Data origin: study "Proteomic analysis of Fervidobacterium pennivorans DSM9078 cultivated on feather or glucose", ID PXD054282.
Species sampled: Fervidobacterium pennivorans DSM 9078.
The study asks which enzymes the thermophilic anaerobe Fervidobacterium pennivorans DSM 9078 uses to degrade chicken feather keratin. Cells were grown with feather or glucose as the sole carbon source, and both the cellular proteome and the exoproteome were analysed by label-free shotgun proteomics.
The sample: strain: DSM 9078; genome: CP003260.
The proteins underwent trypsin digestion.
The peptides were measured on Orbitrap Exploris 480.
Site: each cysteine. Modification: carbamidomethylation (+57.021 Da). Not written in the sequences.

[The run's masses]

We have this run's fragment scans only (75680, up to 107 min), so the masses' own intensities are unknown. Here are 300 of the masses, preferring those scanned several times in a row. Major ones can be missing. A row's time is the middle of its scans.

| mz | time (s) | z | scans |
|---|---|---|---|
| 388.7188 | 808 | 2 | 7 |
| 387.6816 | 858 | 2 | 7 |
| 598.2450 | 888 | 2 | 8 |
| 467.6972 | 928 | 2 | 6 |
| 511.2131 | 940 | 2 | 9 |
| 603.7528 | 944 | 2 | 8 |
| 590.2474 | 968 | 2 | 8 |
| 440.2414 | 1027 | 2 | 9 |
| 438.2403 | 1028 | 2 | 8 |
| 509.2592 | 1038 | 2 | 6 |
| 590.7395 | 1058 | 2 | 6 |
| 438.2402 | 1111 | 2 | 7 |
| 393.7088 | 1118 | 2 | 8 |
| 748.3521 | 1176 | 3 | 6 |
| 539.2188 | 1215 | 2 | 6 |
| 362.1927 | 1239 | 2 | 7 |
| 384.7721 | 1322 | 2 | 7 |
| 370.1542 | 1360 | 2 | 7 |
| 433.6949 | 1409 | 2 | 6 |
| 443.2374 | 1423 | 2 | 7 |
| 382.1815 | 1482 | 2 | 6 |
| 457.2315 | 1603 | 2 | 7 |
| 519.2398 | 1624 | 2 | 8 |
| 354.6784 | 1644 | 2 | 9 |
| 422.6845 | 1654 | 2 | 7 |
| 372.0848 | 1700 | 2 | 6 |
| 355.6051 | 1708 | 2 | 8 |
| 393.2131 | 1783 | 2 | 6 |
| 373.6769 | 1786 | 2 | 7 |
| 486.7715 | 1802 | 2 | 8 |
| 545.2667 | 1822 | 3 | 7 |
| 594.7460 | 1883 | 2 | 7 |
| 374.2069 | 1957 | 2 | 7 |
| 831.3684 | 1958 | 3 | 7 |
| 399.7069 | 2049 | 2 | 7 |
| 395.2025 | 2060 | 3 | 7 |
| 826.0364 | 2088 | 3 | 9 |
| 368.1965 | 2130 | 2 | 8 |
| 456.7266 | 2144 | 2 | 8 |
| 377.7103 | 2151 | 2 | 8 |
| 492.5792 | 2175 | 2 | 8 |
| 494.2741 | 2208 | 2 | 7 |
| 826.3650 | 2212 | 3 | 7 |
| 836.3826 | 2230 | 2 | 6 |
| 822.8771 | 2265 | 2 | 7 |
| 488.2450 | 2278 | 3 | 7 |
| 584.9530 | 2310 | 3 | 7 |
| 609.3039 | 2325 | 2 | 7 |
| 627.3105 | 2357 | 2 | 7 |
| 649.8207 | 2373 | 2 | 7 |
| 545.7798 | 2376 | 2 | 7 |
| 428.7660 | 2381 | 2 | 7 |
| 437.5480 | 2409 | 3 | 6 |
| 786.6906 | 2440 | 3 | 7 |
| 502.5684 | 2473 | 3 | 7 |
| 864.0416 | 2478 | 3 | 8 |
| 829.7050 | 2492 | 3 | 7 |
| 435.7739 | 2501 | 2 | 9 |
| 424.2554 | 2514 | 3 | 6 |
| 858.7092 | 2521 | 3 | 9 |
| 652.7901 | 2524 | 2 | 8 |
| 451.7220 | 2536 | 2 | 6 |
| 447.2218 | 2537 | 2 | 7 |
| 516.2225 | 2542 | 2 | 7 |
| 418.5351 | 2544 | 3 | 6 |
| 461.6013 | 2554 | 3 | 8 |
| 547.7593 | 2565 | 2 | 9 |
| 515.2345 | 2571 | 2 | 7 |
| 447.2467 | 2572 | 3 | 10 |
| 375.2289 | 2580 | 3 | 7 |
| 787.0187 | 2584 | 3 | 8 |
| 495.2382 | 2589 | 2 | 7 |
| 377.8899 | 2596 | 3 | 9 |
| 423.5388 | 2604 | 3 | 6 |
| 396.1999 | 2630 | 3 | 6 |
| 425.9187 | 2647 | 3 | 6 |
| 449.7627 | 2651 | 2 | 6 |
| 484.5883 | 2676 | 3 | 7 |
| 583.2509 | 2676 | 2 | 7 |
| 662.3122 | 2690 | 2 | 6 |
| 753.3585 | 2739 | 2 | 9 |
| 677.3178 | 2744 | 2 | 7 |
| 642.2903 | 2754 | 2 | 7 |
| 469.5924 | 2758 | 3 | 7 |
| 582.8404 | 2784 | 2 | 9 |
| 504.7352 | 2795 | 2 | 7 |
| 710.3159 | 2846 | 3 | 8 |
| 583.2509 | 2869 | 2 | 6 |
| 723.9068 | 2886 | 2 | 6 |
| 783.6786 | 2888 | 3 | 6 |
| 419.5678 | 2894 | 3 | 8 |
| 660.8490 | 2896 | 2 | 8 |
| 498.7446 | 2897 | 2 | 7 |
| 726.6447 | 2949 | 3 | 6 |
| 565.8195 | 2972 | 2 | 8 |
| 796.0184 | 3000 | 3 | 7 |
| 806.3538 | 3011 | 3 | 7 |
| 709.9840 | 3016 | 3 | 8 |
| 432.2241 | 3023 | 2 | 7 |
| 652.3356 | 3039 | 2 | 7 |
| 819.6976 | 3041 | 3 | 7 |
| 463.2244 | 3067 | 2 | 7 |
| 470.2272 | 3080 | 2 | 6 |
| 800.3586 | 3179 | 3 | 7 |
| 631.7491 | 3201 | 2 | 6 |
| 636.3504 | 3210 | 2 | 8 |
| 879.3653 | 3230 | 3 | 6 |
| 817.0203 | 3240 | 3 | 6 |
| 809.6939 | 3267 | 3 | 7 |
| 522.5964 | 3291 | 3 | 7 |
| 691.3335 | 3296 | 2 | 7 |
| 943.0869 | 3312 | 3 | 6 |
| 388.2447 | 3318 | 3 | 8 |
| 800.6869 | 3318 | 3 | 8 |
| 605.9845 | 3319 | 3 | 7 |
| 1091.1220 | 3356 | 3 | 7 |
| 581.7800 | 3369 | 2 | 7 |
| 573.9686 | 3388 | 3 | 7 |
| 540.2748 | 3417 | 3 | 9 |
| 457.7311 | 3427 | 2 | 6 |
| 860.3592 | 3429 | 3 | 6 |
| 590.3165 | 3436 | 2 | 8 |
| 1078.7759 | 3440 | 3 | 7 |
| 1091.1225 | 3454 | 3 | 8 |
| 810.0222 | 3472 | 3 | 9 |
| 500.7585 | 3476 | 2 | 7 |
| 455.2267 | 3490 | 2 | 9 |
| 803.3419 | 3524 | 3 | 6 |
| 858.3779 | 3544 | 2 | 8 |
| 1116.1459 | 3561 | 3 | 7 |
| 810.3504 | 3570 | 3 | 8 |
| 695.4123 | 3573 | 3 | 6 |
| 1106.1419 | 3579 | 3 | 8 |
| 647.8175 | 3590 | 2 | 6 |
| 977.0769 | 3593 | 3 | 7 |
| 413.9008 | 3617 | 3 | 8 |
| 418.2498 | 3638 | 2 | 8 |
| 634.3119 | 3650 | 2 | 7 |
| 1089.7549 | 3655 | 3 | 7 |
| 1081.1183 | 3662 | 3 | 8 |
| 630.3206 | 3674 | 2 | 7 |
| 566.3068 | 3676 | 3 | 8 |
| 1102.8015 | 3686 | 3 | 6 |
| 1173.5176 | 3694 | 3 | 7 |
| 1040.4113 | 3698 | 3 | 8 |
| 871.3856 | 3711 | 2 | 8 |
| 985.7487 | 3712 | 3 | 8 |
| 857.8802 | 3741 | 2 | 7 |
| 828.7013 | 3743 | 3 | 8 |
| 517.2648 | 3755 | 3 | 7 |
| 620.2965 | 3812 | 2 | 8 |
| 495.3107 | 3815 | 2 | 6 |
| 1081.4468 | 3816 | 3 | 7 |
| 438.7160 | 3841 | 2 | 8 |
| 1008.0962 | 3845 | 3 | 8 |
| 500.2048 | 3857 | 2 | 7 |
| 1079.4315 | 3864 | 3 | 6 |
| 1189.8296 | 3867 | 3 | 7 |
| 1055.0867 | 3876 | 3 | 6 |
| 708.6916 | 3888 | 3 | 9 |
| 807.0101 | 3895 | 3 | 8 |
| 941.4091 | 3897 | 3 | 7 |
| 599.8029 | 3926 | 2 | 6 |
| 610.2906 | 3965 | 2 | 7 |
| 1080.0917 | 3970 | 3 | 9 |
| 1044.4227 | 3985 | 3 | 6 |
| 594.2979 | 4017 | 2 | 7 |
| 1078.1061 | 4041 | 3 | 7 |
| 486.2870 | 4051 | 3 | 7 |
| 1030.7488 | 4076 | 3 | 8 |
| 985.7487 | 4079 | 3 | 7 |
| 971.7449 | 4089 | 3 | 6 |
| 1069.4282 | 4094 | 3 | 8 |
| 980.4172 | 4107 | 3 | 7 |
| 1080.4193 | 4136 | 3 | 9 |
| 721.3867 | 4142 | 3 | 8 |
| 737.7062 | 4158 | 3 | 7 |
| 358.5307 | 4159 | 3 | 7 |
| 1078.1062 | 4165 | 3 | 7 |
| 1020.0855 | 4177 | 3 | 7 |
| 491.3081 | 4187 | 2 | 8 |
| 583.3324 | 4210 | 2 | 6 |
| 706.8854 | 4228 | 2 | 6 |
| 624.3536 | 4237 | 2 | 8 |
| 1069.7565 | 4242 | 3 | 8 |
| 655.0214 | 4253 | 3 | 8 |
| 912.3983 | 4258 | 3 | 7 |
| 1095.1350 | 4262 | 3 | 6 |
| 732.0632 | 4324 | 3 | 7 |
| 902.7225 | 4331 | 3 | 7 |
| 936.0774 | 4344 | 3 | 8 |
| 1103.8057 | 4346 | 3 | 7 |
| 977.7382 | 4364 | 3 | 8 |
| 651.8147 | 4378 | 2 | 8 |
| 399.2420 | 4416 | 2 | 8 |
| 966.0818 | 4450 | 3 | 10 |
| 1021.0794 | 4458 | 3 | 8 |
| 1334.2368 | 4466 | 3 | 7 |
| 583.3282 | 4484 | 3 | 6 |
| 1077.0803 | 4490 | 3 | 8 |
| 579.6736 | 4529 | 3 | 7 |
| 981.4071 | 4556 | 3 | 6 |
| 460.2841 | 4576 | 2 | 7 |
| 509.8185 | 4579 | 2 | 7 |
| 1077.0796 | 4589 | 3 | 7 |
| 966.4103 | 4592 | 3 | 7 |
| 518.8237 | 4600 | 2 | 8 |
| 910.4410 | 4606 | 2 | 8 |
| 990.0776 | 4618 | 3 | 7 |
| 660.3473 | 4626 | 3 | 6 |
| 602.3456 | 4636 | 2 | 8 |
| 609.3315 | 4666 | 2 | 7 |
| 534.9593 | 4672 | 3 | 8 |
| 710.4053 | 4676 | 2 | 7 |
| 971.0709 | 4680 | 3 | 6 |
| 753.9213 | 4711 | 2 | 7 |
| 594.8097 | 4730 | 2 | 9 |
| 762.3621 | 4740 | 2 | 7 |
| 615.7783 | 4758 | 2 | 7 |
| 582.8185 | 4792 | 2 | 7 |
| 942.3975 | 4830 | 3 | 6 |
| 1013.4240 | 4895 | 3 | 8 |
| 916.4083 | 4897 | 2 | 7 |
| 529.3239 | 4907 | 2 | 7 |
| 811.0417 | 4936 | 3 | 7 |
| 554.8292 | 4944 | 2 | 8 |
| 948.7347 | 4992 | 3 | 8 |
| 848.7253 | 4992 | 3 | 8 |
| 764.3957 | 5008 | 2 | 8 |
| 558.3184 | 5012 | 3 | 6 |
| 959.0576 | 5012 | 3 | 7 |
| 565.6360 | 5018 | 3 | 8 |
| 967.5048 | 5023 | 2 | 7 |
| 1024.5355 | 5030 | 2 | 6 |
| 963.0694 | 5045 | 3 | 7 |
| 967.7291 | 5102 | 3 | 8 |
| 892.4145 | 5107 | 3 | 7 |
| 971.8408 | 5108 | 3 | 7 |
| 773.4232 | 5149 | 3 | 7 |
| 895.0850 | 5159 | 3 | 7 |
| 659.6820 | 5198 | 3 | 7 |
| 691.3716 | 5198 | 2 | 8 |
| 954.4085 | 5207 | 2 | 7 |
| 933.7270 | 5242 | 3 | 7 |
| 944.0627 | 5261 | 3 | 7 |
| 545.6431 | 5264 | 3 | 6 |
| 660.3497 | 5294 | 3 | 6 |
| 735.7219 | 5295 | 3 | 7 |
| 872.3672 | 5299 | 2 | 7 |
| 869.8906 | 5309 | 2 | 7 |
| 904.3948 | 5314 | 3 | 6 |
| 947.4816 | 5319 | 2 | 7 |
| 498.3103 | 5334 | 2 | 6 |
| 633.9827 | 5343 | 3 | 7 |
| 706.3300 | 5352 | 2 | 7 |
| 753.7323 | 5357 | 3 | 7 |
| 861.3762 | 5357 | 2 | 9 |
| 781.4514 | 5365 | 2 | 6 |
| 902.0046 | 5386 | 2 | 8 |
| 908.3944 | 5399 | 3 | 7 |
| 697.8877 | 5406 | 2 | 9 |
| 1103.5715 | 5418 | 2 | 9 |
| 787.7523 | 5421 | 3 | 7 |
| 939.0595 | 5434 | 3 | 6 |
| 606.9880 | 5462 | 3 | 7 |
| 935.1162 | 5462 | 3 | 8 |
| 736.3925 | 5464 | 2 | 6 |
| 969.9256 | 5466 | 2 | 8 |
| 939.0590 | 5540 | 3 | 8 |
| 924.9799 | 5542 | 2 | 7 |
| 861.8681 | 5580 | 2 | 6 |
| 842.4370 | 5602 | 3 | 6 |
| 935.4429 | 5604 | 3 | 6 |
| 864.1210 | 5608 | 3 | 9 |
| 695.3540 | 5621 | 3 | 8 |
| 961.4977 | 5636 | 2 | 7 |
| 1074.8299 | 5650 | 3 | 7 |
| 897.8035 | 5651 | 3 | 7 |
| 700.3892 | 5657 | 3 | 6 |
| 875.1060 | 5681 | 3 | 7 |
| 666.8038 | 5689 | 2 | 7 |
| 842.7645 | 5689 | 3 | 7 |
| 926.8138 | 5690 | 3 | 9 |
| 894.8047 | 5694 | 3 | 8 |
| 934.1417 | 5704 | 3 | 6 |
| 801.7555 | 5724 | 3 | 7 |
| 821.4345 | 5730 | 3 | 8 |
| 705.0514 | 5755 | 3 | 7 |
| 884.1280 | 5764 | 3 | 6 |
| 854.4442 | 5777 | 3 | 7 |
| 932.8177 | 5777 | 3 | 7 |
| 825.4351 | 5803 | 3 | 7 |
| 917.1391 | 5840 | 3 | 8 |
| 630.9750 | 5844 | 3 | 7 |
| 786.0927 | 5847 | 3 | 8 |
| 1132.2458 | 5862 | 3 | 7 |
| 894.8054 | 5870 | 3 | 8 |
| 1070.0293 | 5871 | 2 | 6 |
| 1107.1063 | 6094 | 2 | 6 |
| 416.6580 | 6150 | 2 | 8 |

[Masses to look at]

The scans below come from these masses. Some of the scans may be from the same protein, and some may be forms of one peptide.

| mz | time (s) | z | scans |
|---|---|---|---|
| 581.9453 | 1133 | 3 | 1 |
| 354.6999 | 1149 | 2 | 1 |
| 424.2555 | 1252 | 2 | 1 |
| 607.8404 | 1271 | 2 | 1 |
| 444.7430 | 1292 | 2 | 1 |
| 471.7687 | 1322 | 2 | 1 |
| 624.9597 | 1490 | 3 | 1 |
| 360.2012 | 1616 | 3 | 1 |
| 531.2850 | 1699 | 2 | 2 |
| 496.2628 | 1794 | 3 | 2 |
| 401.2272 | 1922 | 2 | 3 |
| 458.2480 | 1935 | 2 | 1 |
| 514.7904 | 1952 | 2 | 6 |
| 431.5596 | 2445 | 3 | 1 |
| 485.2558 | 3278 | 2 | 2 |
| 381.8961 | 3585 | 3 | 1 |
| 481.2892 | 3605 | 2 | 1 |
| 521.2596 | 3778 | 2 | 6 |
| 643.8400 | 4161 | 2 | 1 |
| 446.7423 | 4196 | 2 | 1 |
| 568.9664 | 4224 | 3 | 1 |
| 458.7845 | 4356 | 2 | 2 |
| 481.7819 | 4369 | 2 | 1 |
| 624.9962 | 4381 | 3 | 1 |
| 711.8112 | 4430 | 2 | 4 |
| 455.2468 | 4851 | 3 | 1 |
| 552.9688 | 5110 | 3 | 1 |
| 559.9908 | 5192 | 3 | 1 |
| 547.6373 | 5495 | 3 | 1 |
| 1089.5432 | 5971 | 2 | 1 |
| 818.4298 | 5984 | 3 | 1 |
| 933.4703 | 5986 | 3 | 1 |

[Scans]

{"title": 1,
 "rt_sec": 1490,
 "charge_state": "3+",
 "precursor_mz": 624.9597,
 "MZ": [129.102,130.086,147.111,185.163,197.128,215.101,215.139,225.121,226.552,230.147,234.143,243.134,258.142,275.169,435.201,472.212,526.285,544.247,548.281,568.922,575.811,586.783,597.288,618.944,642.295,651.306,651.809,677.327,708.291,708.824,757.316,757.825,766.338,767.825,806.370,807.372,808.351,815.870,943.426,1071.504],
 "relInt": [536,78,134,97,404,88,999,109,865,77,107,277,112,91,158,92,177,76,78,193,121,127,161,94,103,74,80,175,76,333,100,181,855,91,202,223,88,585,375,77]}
Plausible peptides:
1. ELVDDETKHEELCQK (prob. 0.99)
From: Iron-only hydrogenase system regulator (Ferpe_0286, H9UA84)
Explained peaks: 147.11 = y1 | 275.17 = y2 | 435.20 = y3 | 548.28 = y4 | 677.33 = y5 | 806.37 = y6 | 943.43 = y7 | 472.21 = y7^2 | 1071.50 = y8 | 586.78 = y9^2 | 651.31 = y10^2 | 708.82 = y11^2 | 766.34 = y12^2 | 815.87 = y13^2 | 544.25 = y13^3 | 243.13 = b2 | 129.10 = y1-H2O | 130.09 = y1-NH3 | 258.14 = y2-NH3 | 642.30 = y10-H2O^2 | 757.83 = y12-NH3^2 | 807.37 = y13-NH3^2 | 225.12 = b2-H2O | 215.14 = a2 | 618.94 = p-H2O^3 | 215.10 = int. VD | 230.15 = int. TK | 651.81 = y10^2+i

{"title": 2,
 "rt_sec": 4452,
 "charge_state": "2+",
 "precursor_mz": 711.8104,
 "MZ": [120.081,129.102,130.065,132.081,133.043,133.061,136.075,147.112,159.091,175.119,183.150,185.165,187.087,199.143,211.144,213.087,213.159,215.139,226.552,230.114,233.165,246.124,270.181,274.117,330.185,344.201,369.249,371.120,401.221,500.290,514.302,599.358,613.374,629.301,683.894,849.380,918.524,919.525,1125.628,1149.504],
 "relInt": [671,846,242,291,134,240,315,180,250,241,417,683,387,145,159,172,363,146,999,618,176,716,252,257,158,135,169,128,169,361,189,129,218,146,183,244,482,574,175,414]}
Plausible peptides: not identified

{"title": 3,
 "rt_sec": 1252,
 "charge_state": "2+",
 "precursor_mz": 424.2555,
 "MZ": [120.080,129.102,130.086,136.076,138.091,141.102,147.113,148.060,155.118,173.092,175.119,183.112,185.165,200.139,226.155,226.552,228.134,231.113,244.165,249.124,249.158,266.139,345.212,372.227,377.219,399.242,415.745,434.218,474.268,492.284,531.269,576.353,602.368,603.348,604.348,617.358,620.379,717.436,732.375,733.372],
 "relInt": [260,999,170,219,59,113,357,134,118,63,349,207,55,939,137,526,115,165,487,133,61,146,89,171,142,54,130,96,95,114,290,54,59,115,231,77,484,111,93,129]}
Plausible peptides:
1. NIKFTPK (prob. 0.99)
From: Diguanylate cyclase (GGDEF) domain-containing protein (Ferpe_1667, H9UDY2)
Explained peaks: 147.11 = y1 | 244.17 = y2 | 345.21 = y3 | 492.28 = y4 | 620.38 = y5 | 228.13 = b2 | 604.35 = b5 | 129.10 = y1-H2O | 130.09 = y1-NH3 | 226.16 = y2-H2O | 474.27 = y4-H2O | 602.37 = y5-H2O | 603.35 = y5-NH3 | 200.14 = a2 | 576.35 = a5 | 415.75 = p-NH3^2 | 231.11 = int. FT-H2O | 249.12 = int. FT | 377.22 = int. KFT | 120.08 = Imm-F

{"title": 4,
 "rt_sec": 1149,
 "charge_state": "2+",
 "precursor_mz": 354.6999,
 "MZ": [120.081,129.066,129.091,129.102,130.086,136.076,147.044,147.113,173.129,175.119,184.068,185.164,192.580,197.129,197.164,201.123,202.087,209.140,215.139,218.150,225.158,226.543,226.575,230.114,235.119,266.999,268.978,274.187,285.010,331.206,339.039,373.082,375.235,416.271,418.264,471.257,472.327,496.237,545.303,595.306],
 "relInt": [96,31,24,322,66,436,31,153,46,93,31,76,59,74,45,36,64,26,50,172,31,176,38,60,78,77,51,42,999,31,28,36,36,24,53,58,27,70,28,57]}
Plausible peptides: unassigned

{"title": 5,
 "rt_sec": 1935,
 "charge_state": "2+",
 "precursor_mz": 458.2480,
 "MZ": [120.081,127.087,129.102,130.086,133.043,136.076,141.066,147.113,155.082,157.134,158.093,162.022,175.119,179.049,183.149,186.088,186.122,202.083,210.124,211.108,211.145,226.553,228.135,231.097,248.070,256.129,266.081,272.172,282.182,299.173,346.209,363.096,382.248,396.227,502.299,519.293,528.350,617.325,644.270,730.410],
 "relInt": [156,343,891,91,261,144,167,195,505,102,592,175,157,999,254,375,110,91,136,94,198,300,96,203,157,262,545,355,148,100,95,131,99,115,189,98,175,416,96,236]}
Plausible peptides:
1. NAIDGVQAK (prob. 0.99)
From: Iron-only hydrogenase system regulator (Ferpe_0286, H9UA84)
Explained peaks: 147.11 = y1 | 346.21 = y3 | 502.30 = y5 | 617.33 = y6 | 730.41 = y7 | 186.09 = b2 | 299.17 = b3 | 129.10 = y1-H2O | 130.09 = y1-NH3 | 158.09 = a2

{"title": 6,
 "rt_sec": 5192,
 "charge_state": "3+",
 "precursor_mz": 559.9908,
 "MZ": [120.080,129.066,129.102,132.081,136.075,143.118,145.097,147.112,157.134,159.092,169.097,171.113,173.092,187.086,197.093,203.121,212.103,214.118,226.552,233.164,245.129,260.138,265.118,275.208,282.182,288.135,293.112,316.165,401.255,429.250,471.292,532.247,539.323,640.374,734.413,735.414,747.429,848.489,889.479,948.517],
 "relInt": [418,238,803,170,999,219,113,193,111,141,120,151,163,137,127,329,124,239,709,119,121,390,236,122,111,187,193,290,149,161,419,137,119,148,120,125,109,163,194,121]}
Plausible peptides:
1. VNLFDKLTYLPNLK (prob. 0.90)
From: Diguanylate cyclase (GGDEF) domain-containing protein (Ferpe_1667, H9UDY2)
Explained peaks: 147.11 = y1 | 471.29 = y4 | 747.43 = y6 | 848.49 = y7 | 214.12 = b2 | 129.10 = y1-H2O | 197.09 = b2-NH3 | 120.08 = Imm-F | 136.08 = Imm-Y

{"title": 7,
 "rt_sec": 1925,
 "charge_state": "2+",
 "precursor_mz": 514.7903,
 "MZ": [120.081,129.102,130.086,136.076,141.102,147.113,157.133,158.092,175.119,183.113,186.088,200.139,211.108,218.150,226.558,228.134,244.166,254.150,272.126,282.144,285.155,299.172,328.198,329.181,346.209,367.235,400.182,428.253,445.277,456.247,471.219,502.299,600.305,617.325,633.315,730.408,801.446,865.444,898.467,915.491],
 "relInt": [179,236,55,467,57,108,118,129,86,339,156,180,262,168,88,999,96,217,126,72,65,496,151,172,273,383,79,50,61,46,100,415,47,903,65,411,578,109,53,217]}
Against scan 5, the neutral mass is about 113.08 Da heavier. The peaks in common include that scan's y1, y3, y5, y6 and y7. Moved by the same mass: scan 5's b2 to 299.17 (b3 here).
Plausible peptides:
1. LNAIDGVQAK (prob. 0.99)
From: Iron-only hydrogenase system regulator (Ferpe_0286, H9UA84)
Explained peaks: 147.11 = y1 | 218.15 = y2 | 346.21 = y3 | 445.28 = y4 | 502.30 = y5 | 617.33 = y6 | 730.41 = y7 | 801.45 = y8 | 915.49 = y9 | 228.13 = b2 | 299.17 = b3 | 129.10 = y1-H2O | 130.09 = y1-NH3 | 328.20 = y3-H2O | 329.18 = y3-NH3 | 428.25 = y4-NH3 | 600.31 = y6-NH3 | 898.47 = y9-NH3 | 211.11 = b2-NH3 | 282.14 = b3-NH3 | 865.44 = b9-NH3 | 200.14 = a2 | 158.09 = int. NA-CO | 186.09 = int. NA | 272.13 = int. DGV | 285.16 = int. GVQ | 400.18 = int. DGVQ

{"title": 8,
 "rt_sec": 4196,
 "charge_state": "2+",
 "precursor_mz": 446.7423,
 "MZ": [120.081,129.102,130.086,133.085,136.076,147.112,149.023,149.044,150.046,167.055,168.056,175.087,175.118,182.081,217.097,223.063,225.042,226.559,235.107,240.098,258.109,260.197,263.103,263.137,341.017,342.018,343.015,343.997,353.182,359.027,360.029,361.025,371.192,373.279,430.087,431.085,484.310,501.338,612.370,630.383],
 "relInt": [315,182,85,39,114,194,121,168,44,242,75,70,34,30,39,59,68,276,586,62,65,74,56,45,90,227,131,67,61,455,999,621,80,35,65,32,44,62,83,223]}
Plausible peptides:
1. DFEQLLK (prob. 0.99)
From: Diguanylate cyclase (GGDEF) domain-containing protein (Ferpe_1667, H9UDY2)
Explained peaks: 147.11 = y1 | 260.20 = y2 | 373.28 = y3 | 501.34 = y4 | 630.38 = y5 | 263.10 = b2 | 129.10 = y1-H2O | 130.09 = y1-NH3 | 484.31 = y4-NH3 | 612.37 = y5-H2O | 235.11 = a2 | 353.18 = int. EQL-H2O | 371.19 = int. EQL | 120.08 = Imm-F

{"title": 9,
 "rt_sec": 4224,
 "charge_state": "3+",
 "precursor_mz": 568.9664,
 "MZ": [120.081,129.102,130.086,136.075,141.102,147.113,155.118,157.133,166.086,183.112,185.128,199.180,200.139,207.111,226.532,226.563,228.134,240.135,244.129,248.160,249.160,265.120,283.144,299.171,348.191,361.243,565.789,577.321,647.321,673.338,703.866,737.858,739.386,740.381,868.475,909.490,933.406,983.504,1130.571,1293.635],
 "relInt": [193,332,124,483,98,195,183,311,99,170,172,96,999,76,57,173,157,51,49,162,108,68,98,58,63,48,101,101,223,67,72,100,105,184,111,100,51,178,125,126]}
Plausible peptides:
1. NIAIYFDKYSEITK (prob. 0.99)
From: Diguanylate cyclase (GGDEF) domain-containing protein (Ferpe_1667, H9UDY2)
Explained peaks: 147.11 = y1 | 248.16 = y2 | 361.24 = y3 | 577.32 = y5 | 740.38 = y6 | 868.48 = y7 | 983.50 = y8 | 1130.57 = y9 | 565.79 = y9^2 | 1293.64 = y10 | 647.32 = y10^2 | 703.87 = y11^2 | 739.39 = y12^2 | 228.13 = b2 | 299.17 = b3 | 129.10 = y1-H2O | 130.09 = y1-NH3 | 200.14 = a2 | 157.13 = int. IA-CO | 185.13 = int. IA | 244.13 = int. DK | 348.19 = int. AIY | 120.08 = Imm-F | 136.08 = Imm-Y

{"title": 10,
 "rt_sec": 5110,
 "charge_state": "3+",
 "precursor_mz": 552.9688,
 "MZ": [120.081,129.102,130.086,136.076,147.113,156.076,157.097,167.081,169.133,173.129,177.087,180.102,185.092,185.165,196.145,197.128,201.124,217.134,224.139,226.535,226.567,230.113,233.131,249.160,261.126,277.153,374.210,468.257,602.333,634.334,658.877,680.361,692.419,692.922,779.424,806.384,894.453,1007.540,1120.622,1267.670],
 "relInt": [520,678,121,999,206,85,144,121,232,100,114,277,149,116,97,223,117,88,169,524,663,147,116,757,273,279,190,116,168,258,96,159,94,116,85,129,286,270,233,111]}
Plausible peptides:
1. LYIM(+15.99)LLDVKEFEK (prob. 0.99)
From: Diguanylate cyclase (GGDEF) domain-containing protein (Ferpe_1667, H9UDY2)
Explained peaks: 147.11 = y1 | 680.36 = y5 | 779.42 = y6 | 894.45 = y7 | 1007.54 = y8 | 1120.62 = y9 | 1267.67 = y10 | 634.33 = y10^2 | 277.15 = b2 | 129.10 = y1-H2O | 130.09 = y1-NH3 | 602.33 = y10-CH4SO^2 | 249.16 = a2 | 233.13 = int. IM(+15.99)-CO | 261.13 = int. IM(+15.99) | 374.21 = int. IM(+15.99)L | 120.08 = Imm-F | 136.08 = Imm-Y

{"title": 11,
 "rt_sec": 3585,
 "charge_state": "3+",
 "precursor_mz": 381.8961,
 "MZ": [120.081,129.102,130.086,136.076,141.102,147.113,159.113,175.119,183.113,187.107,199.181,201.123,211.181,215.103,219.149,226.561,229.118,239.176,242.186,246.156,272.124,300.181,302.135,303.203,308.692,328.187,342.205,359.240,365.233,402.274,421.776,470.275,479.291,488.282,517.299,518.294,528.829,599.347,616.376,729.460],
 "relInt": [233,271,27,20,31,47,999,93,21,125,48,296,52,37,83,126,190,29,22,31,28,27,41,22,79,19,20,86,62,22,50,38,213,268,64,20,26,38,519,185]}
Plausible peptides:
1. SVDLIKELAR (prob. 0.99)
From: Diguanylate cyclase (GGDEF) domain-containing protein (Ferpe_1667, H9UDY2)
Explained peaks: 175.12 = y1 | 246.16 = y2 | 359.24 = y3 | 488.28 = y4 | 616.38 = y5 | 308.69 = y5^2 | 729.46 = y6 | 365.23 = y6^2 | 421.78 = y7^2 | 479.29 = y8^2 | 528.83 = y9^2 | 187.11 = b2 | 302.14 = b3 | 470.28 = y4-H2O | 599.35 = y5-NH3 | 300.18 = y5-NH3^2 | 159.11 = a2 | 201.12 = int. DL-CO | 215.10 = int. VD | 229.12 = int. DL | 242.19 = int. IK | 328.19 = int. VDL

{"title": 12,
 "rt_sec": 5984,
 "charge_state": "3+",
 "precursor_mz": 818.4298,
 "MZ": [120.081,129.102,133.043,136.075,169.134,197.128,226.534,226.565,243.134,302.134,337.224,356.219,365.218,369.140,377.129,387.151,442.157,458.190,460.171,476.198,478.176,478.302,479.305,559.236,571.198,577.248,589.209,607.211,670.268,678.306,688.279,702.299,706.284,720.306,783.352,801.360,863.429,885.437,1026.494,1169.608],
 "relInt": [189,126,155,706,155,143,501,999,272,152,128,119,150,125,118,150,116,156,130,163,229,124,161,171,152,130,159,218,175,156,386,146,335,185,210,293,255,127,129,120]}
Plausible peptides:
1. LGLHEGAGQYCSPVGLIILELVD (prob. 0.40)
2. other (prob. 0.60)
From: Iron-only hydrogenase system regulator (Ferpe_0286, H9UA84), if the peptide is right
Explained peaks: 863.43 = b9 | 1026.49 = b10 | 133.04 = Imm-C(cam) | 136.08 = Imm-Y

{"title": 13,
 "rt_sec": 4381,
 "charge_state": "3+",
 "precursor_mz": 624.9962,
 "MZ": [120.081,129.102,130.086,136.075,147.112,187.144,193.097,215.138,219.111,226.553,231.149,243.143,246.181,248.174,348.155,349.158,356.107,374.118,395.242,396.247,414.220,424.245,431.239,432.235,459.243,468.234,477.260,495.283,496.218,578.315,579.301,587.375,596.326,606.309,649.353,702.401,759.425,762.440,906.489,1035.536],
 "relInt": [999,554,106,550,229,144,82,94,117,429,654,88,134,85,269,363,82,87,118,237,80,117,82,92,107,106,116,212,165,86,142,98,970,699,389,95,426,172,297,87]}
Plausible peptides:
1. INKVYGYEFGDDLLVK (prob. 0.90)
From: Diguanylate cyclase (GGDEF) domain-containing protein (Ferpe_1667, H9UDY2)
Explained peaks: 147.11 = y1 | 246.18 = y2 | 587.38 = y5 | 702.40 = y6 | 759.43 = y7 | 906.49 = y8 | 1035.54 = y9 | 129.10 = y1-H2O | 130.09 = y1-NH3 | 120.08 = Imm-F | 136.08 = Imm-Y

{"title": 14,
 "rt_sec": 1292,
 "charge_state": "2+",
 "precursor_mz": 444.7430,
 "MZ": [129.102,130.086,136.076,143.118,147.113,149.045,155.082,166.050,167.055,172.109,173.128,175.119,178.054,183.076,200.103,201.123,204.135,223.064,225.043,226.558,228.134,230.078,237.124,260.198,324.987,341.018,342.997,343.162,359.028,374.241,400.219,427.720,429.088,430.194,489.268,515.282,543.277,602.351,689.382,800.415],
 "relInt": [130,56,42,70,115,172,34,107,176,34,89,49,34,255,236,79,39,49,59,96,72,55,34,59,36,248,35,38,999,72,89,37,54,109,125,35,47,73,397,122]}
Plausible peptides:
1. AQSIDNIK (prob. 0.99)
From: Diguanylate cyclase (GGDEF) domain-containing protein (Ferpe_1667, H9UDY2)
Explained peaks: 147.11 = y1 | 260.20 = y2 | 374.24 = y3 | 489.27 = y4 | 602.35 = y5 | 689.38 = y6 | 200.10 = b2 | 400.22 = b4 | 129.10 = y1-H2O | 130.09 = y1-NH3 | 800.42 = y7-NH3 | 183.08 = b2-NH3 | 172.11 = a2 | 343.16 = int. IDN | 430.19 = int. SIDN

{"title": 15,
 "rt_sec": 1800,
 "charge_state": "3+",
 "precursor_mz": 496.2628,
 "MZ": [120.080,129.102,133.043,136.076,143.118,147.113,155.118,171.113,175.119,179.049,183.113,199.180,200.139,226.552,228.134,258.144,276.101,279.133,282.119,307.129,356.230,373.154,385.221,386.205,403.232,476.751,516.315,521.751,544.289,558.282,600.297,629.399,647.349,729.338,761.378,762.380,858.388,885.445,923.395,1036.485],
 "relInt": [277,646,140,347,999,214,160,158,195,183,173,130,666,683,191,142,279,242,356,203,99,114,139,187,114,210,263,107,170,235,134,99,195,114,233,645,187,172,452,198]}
Plausible peptides:
1. KLNEDEELIQQK (prob. 0.90)
From: Diguanylate cyclase (GGDEF) domain-containing protein (Ferpe_1667, H9UDY2)
Explained peaks: 147.11 = y1 | 403.23 = y3 | 516.32 = y4 | 629.40 = y5 | 356.23 = b3 | 600.30 = b5 | 729.34 = b6 | 858.39 = b7 | 129.10 = y1-H2O | 258.14 = y2-NH3 | 385.22 = y3-H2O | 386.21 = y3-NH3

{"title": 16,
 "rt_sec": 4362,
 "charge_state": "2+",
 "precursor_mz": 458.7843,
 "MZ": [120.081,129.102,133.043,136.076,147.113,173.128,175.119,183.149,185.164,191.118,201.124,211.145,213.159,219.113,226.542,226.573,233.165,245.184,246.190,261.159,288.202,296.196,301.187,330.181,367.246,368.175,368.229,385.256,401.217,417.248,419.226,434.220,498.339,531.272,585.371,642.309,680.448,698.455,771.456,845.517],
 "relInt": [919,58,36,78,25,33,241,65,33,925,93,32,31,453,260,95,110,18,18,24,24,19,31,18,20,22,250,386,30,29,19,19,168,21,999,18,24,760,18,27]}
Plausible peptides:
1. AFISIPIR (prob. 0.99)
From: Diguanylate cyclase (GGDEF) domain-containing protein (Ferpe_1667, H9UDY2)
Explained peaks: 175.12 = y1 | 288.20 = y2 | 385.26 = y3 | 498.34 = y4 | 585.37 = y5 | 698.46 = y6 | 845.52 = y7 | 219.11 = b2 | 419.23 = b4 | 367.25 = y3-H2O | 368.23 = y3-NH3 | 680.45 = y6-H2O | 401.22 = b4-H2O | 191.12 = a2 | 173.13 = int. IS-CO | 183.15 = int. IP-CO | 201.12 = int. IS | 211.15 = int. IP | 233.17 = int. FI-CO | 261.16 = int. FI | 120.08 = Imm-F

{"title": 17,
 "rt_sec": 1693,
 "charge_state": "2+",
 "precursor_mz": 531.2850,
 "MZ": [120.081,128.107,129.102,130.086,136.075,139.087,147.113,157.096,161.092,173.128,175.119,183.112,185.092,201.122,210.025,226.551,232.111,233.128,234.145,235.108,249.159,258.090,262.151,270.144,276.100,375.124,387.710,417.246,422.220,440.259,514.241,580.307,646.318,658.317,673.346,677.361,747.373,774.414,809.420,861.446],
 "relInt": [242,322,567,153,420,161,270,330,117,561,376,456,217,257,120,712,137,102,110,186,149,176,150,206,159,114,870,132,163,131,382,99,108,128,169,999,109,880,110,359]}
Plausible peptides:
1. VTSPPYNVGK (prob. 0.99)
From: Methyltransferase (Ferpe_1738, H9UE48)
Explained peaks: 147.11 = y1 | 417.25 = y4 | 580.31 = y5 | 677.36 = y6 | 774.41 = y7 | 387.71 = y7^2 | 861.45 = y8 | 201.12 = b2 | 129.10 = y1-H2O | 130.09 = y1-NH3 | 422.22 = y8-H2O^2 | 183.11 = b2-H2O | 270.14 = b3-H2O | 173.13 = a2 | 157.10 = int. VG | 185.09 = int. SP | 136.08 = Imm-Y

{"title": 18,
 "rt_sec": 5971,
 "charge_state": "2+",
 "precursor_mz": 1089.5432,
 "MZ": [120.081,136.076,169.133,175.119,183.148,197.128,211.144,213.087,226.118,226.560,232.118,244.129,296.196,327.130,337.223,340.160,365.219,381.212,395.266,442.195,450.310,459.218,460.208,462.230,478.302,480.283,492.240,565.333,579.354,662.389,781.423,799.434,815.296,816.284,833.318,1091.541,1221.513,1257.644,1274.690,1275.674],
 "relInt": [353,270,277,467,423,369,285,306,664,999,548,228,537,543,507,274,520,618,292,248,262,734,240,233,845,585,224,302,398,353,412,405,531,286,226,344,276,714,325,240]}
Plausible peptides: no peptide assigned

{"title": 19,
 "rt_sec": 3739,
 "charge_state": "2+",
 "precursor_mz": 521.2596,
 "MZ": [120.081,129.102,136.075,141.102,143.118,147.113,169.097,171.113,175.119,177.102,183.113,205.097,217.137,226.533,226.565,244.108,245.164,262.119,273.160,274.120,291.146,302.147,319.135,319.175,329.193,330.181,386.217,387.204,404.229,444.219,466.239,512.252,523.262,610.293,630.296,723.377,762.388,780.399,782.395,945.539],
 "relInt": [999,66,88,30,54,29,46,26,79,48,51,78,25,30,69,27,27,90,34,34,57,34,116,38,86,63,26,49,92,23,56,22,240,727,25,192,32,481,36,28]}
Plausible peptides: no confident match

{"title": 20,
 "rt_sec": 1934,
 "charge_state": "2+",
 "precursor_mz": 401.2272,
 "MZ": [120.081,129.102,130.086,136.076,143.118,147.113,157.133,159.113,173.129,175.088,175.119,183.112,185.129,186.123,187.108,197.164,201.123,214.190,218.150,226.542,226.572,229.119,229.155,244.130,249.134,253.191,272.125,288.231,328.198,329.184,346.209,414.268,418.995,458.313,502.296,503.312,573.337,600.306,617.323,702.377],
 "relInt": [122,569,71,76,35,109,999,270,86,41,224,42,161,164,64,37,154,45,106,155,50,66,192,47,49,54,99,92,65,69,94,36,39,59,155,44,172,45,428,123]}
Against scan 5, this peptide measures about 114.04 Da lighter. The peaks in common include that scan's y1, y3, y5 and y6. Moved by the same mass: scan 5's b3 to 185.13 (b2 here).
Plausible peptides:
1. AIDGVQAK (prob. 0.99)
From: Iron-only hydrogenase system regulator (Ferpe_0286, H9UA84)
Explained peaks: 147.11 = y1 | 218.15 = y2 | 346.21 = y3 | 502.30 = y5 | 617.32 = y6 | 185.13 = b2 | 129.10 = y1-H2O | 130.09 = y1-NH3 | 201.12 = y2-NH3 | 328.20 = y3-H2O | 329.18 = y3-NH3 | 600.31 = y6-NH3 | 157.13 = a2 | 229.12 = int. ID | 272.13 = int. DGV

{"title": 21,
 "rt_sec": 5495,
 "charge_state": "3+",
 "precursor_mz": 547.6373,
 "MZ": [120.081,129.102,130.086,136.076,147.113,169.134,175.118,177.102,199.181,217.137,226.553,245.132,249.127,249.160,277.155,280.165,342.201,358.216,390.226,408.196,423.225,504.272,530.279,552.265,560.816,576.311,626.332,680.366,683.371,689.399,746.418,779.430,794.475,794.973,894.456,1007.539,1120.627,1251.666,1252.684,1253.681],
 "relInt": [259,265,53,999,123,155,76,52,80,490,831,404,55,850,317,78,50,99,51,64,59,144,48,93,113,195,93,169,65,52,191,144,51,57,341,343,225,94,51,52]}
Compared with scan 10, the neutral mass is about 15.99 Da lighter. Shared peaks include scan 10's b2, y1, y5, y6, y7, y8 and y9. Moved by the same mass, divided by the ion's charge: that scan's y10 to 1251.67, y10^2 to 626.33.
Plausible peptides:
1. LYIMLLDVKEFEK (prob. 0.99)
From: Diguanylate cyclase (GGDEF) domain-containing protein (Ferpe_1667, H9UDY2)
Explained peaks: 147.11 = y1 | 423.23 = y3 | 552.27 = y4 | 680.37 = y5 | 779.43 = y6 | 894.46 = y7 | 1007.54 = y8 | 504.27 = y8^2 | 1120.63 = y9 | 560.82 = y9^2 | 1251.67 = y10 | 626.33 = y10^2 | 277.16 = b2 | 683.37 = b11^2 | 129.10 = y1-H2O | 130.09 = y1-NH3 | 249.16 = a2 | 217.14 = int. IM-CO | 245.13 = int. IM | 342.20 = int. LLD | 358.22 = int. IML | 408.20 = int. YIM | 120.08 = Imm-F | 136.08 = Imm-Y

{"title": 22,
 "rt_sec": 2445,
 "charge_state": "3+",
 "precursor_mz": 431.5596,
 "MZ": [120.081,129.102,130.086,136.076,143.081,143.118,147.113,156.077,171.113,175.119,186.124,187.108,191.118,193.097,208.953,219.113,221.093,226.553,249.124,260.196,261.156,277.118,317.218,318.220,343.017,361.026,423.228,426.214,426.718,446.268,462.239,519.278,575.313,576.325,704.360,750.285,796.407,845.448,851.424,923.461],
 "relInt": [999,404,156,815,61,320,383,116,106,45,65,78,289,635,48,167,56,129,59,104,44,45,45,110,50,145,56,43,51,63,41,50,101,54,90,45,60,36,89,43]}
Plausible peptides:
1. AVYNHDYGILK (prob. 0.70)
2. other (prob. 0.30)
From: Diguanylate cyclase (GGDEF) domain-containing protein (Ferpe_1667, H9UDY2), if the peptide is right
Explained peaks: 147.11 = y1 | 260.20 = y2 | 845.45 = y7 | 423.23 = y7^2 | 171.11 = b2 | 129.10 = y1-H2O | 130.09 = y1-NH3 | 143.12 = a2 | 136.08 = Imm-Y

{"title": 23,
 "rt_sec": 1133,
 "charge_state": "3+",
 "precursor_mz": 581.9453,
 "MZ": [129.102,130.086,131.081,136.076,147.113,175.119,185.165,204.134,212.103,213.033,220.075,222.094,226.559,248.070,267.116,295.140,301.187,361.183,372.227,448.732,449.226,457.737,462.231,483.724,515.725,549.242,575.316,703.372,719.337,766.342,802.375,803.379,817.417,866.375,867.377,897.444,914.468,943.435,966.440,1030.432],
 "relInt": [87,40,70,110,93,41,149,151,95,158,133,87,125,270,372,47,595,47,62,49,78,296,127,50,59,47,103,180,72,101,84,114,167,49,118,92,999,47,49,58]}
Compared with scan 1, the neutral mass is about 129.04 Da lighter. Recurring here: scan 1's y1, y7 and y12^2.
Plausible peptides:
1. LVDDETKHEELCQK (prob. 0.60)
2. other (prob. 0.40)
From: Iron-only hydrogenase system regulator (Ferpe_0286, H9UA84), if the peptide is right
Explained peaks: 147.11 = y1 | 943.44 = y7 | 766.34 = y12^2 | 129.10 = y1-H2O | 130.09 = y1-NH3 | 185.17 = a2

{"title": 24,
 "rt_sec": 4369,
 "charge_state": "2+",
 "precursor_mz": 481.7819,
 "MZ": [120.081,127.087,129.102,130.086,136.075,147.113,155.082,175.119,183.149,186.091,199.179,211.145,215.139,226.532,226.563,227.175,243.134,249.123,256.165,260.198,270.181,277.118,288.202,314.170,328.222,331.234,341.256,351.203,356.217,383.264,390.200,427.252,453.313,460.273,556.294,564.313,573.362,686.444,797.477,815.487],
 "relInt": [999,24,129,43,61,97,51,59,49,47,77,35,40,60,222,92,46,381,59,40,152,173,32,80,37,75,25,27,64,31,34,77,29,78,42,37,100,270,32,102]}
Plausible peptides:
1. FELIEAIK (prob. 0.99)
From: Diguanylate cyclase (GGDEF) domain-containing protein (Ferpe_1667, H9UDY2)
Explained peaks: 147.11 = y1 | 260.20 = y2 | 331.23 = y3 | 460.27 = y4 | 573.36 = y5 | 686.44 = y6 | 815.49 = y7 | 277.12 = b2 | 390.20 = b3 | 129.10 = y1-H2O | 130.09 = y1-NH3 | 797.48 = y7-H2O | 249.12 = a2 | 199.18 = int. LI-CO | 215.14 = int. EL-CO | 227.18 = int. LI | 243.13 = int. EL | 314.17 = int. IEA | 356.22 = int. ELI | 427.25 = int. LIEA | 120.08 = Imm-F

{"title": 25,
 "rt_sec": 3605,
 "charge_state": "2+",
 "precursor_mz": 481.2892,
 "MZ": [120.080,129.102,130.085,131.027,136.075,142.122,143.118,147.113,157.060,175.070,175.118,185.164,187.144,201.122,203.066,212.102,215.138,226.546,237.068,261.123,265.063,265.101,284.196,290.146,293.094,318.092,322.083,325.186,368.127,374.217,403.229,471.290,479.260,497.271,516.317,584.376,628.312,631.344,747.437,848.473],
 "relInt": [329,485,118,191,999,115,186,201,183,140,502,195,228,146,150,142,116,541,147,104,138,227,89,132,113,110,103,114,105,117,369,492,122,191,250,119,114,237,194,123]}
Relative to scan 6, the neutral mass is about 716.39 Da lighter. The peaks in common include that scan's y1, y4, y6 and y7.
Plausible peptides:
1. LTYLPNLK (prob. 0.98)
From: Diguanylate cyclase (GGDEF) domain-containing protein (Ferpe_1667, H9UDY2)
Explained peaks: 147.11 = y1 | 471.29 = y4 | 584.38 = y5 | 747.44 = y6 | 374.22 = y6^2 | 848.47 = y7 | 215.14 = b2 | 129.10 = y1-H2O | 130.09 = y1-NH3 | 187.14 = a2 | 325.19 = int. LPN | 136.08 = Imm-Y

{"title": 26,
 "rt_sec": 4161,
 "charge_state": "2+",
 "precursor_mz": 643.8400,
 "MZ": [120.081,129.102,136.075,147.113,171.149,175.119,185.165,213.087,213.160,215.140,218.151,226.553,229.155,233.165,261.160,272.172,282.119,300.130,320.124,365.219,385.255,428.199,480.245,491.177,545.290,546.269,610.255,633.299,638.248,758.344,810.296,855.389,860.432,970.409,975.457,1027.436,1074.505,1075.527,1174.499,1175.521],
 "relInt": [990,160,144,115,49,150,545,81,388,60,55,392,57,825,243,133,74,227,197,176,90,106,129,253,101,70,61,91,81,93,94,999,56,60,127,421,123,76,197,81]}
Plausible peptides:
1. IVVDNLSFVHSG (prob. 0.99)
From: Diguanylate cyclase (GGDEF) domain-containing protein (Ferpe_1667, H9UDY2)
Explained peaks: 300.13 = y3 | 546.27 = y5 | 633.30 = y6 | 860.43 = y8 | 975.46 = y9 | 1074.51 = y10 | 213.16 = b2 | 282.12 = y3-H2O | 185.17 = a2 | 120.08 = Imm-F

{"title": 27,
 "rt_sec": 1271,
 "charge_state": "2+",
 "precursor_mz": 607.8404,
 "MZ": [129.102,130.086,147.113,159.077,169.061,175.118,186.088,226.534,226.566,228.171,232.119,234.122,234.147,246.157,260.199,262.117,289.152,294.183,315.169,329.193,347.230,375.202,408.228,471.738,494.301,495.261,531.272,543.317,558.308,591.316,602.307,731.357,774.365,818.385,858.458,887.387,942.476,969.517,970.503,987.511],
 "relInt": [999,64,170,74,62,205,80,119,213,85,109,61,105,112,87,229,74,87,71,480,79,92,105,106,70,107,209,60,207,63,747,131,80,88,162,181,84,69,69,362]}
Plausible peptides:
1. VKENLQNEIK (prob. 0.99)
From: Diguanylate cyclase (GGDEF) domain-containing protein (Ferpe_1667, H9UDY2)
Explained peaks: 147.11 = y1 | 260.20 = y2 | 987.51 = y8 | 558.31 = y9^2 | 228.17 = b2 | 129.10 = y1-H2O | 130.09 = y1-NH3

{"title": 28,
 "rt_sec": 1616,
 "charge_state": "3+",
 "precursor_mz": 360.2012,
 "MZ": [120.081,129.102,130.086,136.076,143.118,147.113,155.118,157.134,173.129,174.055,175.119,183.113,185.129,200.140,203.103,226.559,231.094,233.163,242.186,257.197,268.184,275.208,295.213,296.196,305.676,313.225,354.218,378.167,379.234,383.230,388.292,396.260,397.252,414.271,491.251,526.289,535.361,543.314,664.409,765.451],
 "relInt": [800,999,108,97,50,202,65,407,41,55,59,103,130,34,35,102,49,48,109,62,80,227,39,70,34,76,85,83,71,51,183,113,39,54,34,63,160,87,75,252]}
Plausible peptides:
1. EREELFKK (prob. 0.75)
2. other (prob. 0.25)
From: Acyl carrier protein (acpP, H9UDJ4), if the peptide is right
Explained peaks: 147.11 = y1 | 275.21 = y2 | 535.36 = y4 | 268.18 = y4^2 | 664.41 = y5 | 129.10 = y1-H2O | 130.09 = y1-NH3 | 257.20 = y2-H2O | 120.08 = Imm-F
Probably co-isolated: KAITEFLKK (3+), giving 200.14 = b2 | 313.23 = b3 | 388.29 = y3 | 414.27 = b4 | 543.31 = b5 | 765.45 = y6

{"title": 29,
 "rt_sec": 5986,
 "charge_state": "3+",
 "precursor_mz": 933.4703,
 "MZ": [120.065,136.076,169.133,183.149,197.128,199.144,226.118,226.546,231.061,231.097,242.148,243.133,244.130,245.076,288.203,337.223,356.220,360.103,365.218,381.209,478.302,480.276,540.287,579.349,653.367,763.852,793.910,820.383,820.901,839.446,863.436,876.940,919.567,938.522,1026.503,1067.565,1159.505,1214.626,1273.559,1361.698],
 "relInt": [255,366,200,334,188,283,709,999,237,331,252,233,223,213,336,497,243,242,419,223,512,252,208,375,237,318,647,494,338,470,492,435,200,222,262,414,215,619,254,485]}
Plausible peptides:
1. LGLHEGAGQYCSPVGLIILELVDDET (prob. 0.90)
From: Iron-only hydrogenase system regulator (Ferpe_0286, H9UA84)
Explained peaks: 120.07 = y1 | 863.44 = b9 | 1026.50 = b10 | 1273.56 = b12 | 763.85 = b15^2 | 820.38 = b16^2 | 876.94 = b17^2 | 231.10 = y2-H2O | 360.10 = int. DDE | 136.08 = Imm-Y

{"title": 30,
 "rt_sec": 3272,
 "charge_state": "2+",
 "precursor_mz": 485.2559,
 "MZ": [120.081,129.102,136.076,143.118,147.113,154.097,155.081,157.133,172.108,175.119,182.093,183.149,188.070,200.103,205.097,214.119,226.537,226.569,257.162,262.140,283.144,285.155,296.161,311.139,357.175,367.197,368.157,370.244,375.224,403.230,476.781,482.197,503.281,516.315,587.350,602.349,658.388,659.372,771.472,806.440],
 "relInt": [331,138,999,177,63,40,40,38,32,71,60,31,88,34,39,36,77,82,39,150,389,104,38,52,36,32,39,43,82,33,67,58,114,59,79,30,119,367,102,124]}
Plausible peptides: unassigned
Some peaks fit a peptide that may have been co-isolated: QAIAALIDR (2+), giving 175.12 = y1 | 200.10 = b2 | 403.23 = y3 | 516.32 = y4 | 587.35 = y5 | 658.39 = y6 | 771.47 = y7

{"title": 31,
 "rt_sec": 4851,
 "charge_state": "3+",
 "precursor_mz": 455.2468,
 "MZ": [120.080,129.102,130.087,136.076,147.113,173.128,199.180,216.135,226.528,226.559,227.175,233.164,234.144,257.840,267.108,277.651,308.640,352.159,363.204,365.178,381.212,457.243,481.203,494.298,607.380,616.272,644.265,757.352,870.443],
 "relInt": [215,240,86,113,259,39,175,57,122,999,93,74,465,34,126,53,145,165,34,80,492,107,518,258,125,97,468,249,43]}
Plausible peptides:
1. DVHEYILIFSK (prob. 0.99)
From: Methyltransferase (Ferpe_1738, H9UE48)
Explained peaks: 147.11 = y1 | 234.14 = y2 | 381.21 = y3 | 494.30 = y4 | 607.38 = y5 | 352.16 = b3 | 481.20 = b4 | 644.27 = b5 | 757.35 = b6 | 870.44 = b7 | 129.10 = y1-H2O | 130.09 = y1-NH3 | 216.14 = y2-H2O | 363.20 = y3-H2O | 616.27 = a5 | 199.18 = int. IL-CO | 227.18 = int. IL | 267.11 = int. HE | 120.08 = Imm-F | 136.08 = Imm-Y

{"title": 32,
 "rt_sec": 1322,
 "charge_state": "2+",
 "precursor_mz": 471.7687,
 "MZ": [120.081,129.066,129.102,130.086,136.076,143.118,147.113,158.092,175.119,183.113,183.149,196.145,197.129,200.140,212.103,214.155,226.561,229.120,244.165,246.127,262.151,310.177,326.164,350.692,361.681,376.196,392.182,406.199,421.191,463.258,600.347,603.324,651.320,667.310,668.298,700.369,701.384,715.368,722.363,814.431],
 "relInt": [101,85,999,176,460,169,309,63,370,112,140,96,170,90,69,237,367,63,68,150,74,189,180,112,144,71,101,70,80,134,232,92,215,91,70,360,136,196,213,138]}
Plausible peptides:
1. KVEYIYK (prob. 0.95)
From: DUF4390 domain-containing protein (Ferpe_2048, H9UF02)
Explained peaks: 147.11 = y1 | 310.18 = y2 | 715.37 = y5 | 814.43 = y6 | 129.10 = y1-H2O | 130.09 = y1-NH3 | 463.26 = p-NH3^2 | 392.18 = int. VEY | 406.20 = int. EYI | 136.08 = Imm-Y

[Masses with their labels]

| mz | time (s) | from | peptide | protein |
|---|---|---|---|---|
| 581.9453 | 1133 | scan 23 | LVDDETKHEELCQK (uncertain) | Iron-only hydrogenase system regulator (H9UA84), if the peptide is right |
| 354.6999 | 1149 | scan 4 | not assigned | - |
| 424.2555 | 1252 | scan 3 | NIKFTPK | Diguanylate cyclase (GGDEF) domain-containing protein (H9UDY2) |
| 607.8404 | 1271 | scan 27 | VKENLQNEIK | Diguanylate cyclase (GGDEF) domain-containing protein (H9UDY2) |
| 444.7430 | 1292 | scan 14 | AQSIDNIK | Diguanylate cyclase (GGDEF) domain-containing protein (H9UDY2) |
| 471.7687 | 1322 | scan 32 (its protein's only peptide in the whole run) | KVEYIYK | DUF4390 domain-containing protein (H9UF02) (rests on one peptide) |
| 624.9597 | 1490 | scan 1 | ELVDDETKHEELCQK | Iron-only hydrogenase system regulator (H9UA84) |
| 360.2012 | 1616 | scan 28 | EREELFKK (uncertain) | acpP, if the peptide is right |
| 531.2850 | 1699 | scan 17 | VTSPPYNVGK | Methyltransferase (H9UE48) |
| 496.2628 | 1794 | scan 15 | KLNEDEELIQQK | Diguanylate cyclase (GGDEF) domain-containing protein (H9UDY2) |
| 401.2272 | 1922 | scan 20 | AIDGVQAK | Iron-only hydrogenase system regulator (H9UA84) |
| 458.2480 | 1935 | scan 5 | NAIDGVQAK | Iron-only hydrogenase system regulator (H9UA84) |
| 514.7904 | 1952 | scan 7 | LNAIDGVQAK | Iron-only hydrogenase system regulator (H9UA84) |
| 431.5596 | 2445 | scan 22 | AVYNHDYGILK (uncertain) | Diguanylate cyclase (GGDEF) domain-containing protein (H9UDY2), if the peptide is right |
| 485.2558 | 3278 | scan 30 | not assigned | - |
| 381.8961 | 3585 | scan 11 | SVDLIKELAR | Diguanylate cyclase (GGDEF) domain-containing protein (H9UDY2) |
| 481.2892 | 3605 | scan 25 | LTYLPNLK | Diguanylate cyclase (GGDEF) domain-containing protein (H9UDY2) |
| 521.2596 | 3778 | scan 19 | not assigned | - |
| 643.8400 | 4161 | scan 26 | IVVDNLSFVHSG | Diguanylate cyclase (GGDEF) domain-containing protein (H9UDY2) |
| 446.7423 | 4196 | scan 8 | DFEQLLK | Diguanylate cyclase (GGDEF) domain-containing protein (H9UDY2) |
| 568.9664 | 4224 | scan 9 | NIAIYFDKYSEITK | Diguanylate cyclase (GGDEF) domain-containing protein (H9UDY2) |
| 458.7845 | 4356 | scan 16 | AFISIPIR | Diguanylate cyclase (GGDEF) domain-containing protein (H9UDY2) |
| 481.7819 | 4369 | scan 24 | FELIEAIK | Diguanylate cyclase (GGDEF) domain-containing protein (H9UDY2) |
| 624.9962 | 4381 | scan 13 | INKVYGYEFGDDLLVK | Diguanylate cyclase (GGDEF) domain-containing protein (H9UDY2) |
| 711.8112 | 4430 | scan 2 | not assigned | - |
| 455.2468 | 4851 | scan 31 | DVHEYILIFSK | Methyltransferase (H9UE48) |
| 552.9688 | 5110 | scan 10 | LYIM(+15.99)LLDVKEFEK | Diguanylate cyclase (GGDEF) domain-containing protein (H9UDY2) |
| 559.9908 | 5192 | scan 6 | VNLFDKLTYLPNLK | Diguanylate cyclase (GGDEF) domain-containing protein (H9UDY2) |
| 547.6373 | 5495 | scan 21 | LYIMLLDVKEFEK | Diguanylate cyclase (GGDEF) domain-containing protein (H9UDY2) |
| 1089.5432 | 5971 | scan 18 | not assigned | - |
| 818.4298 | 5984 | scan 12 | LGLHEGAGQYCSPVGLIILELVD (only a guess) | Iron-only hydrogenase system regulator (H9UA84), if the peptide is right |
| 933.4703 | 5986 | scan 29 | LGLHEGAGQYCSPVGLIILELVDDET | Iron-only hydrogenase system regulator (H9UA84) |

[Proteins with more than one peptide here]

- Scans 1, 5, 7, 20 and 29: 5 peptides of Iron-only hydrogenase system regulator (Ferpe_0286, H9UA84). These scans cover residues 40-83 of its 89 residues. Scans 12 and 23 may belong here too.
- Scans 3, 6, 8, 9, 10, 11, 13, 14, 15, 16, 21, 24, 25, 26 and 27: 14 peptides of Diguanylate cyclase (GGDEF) domain-containing protein (Ferpe_1667, H9UDY2). These scans cover residues 6-15, 40-58, 84-90, 107-144, 187-194, 203-230 and 236-264 of its 355 residues. Scan 22 may belong here too.
- Scans 17 and 31: 2 peptides of Methyltransferase (Ferpe_1738, H9UE48). These scans cover residues 92-101 and 194-204 of its 326 residues.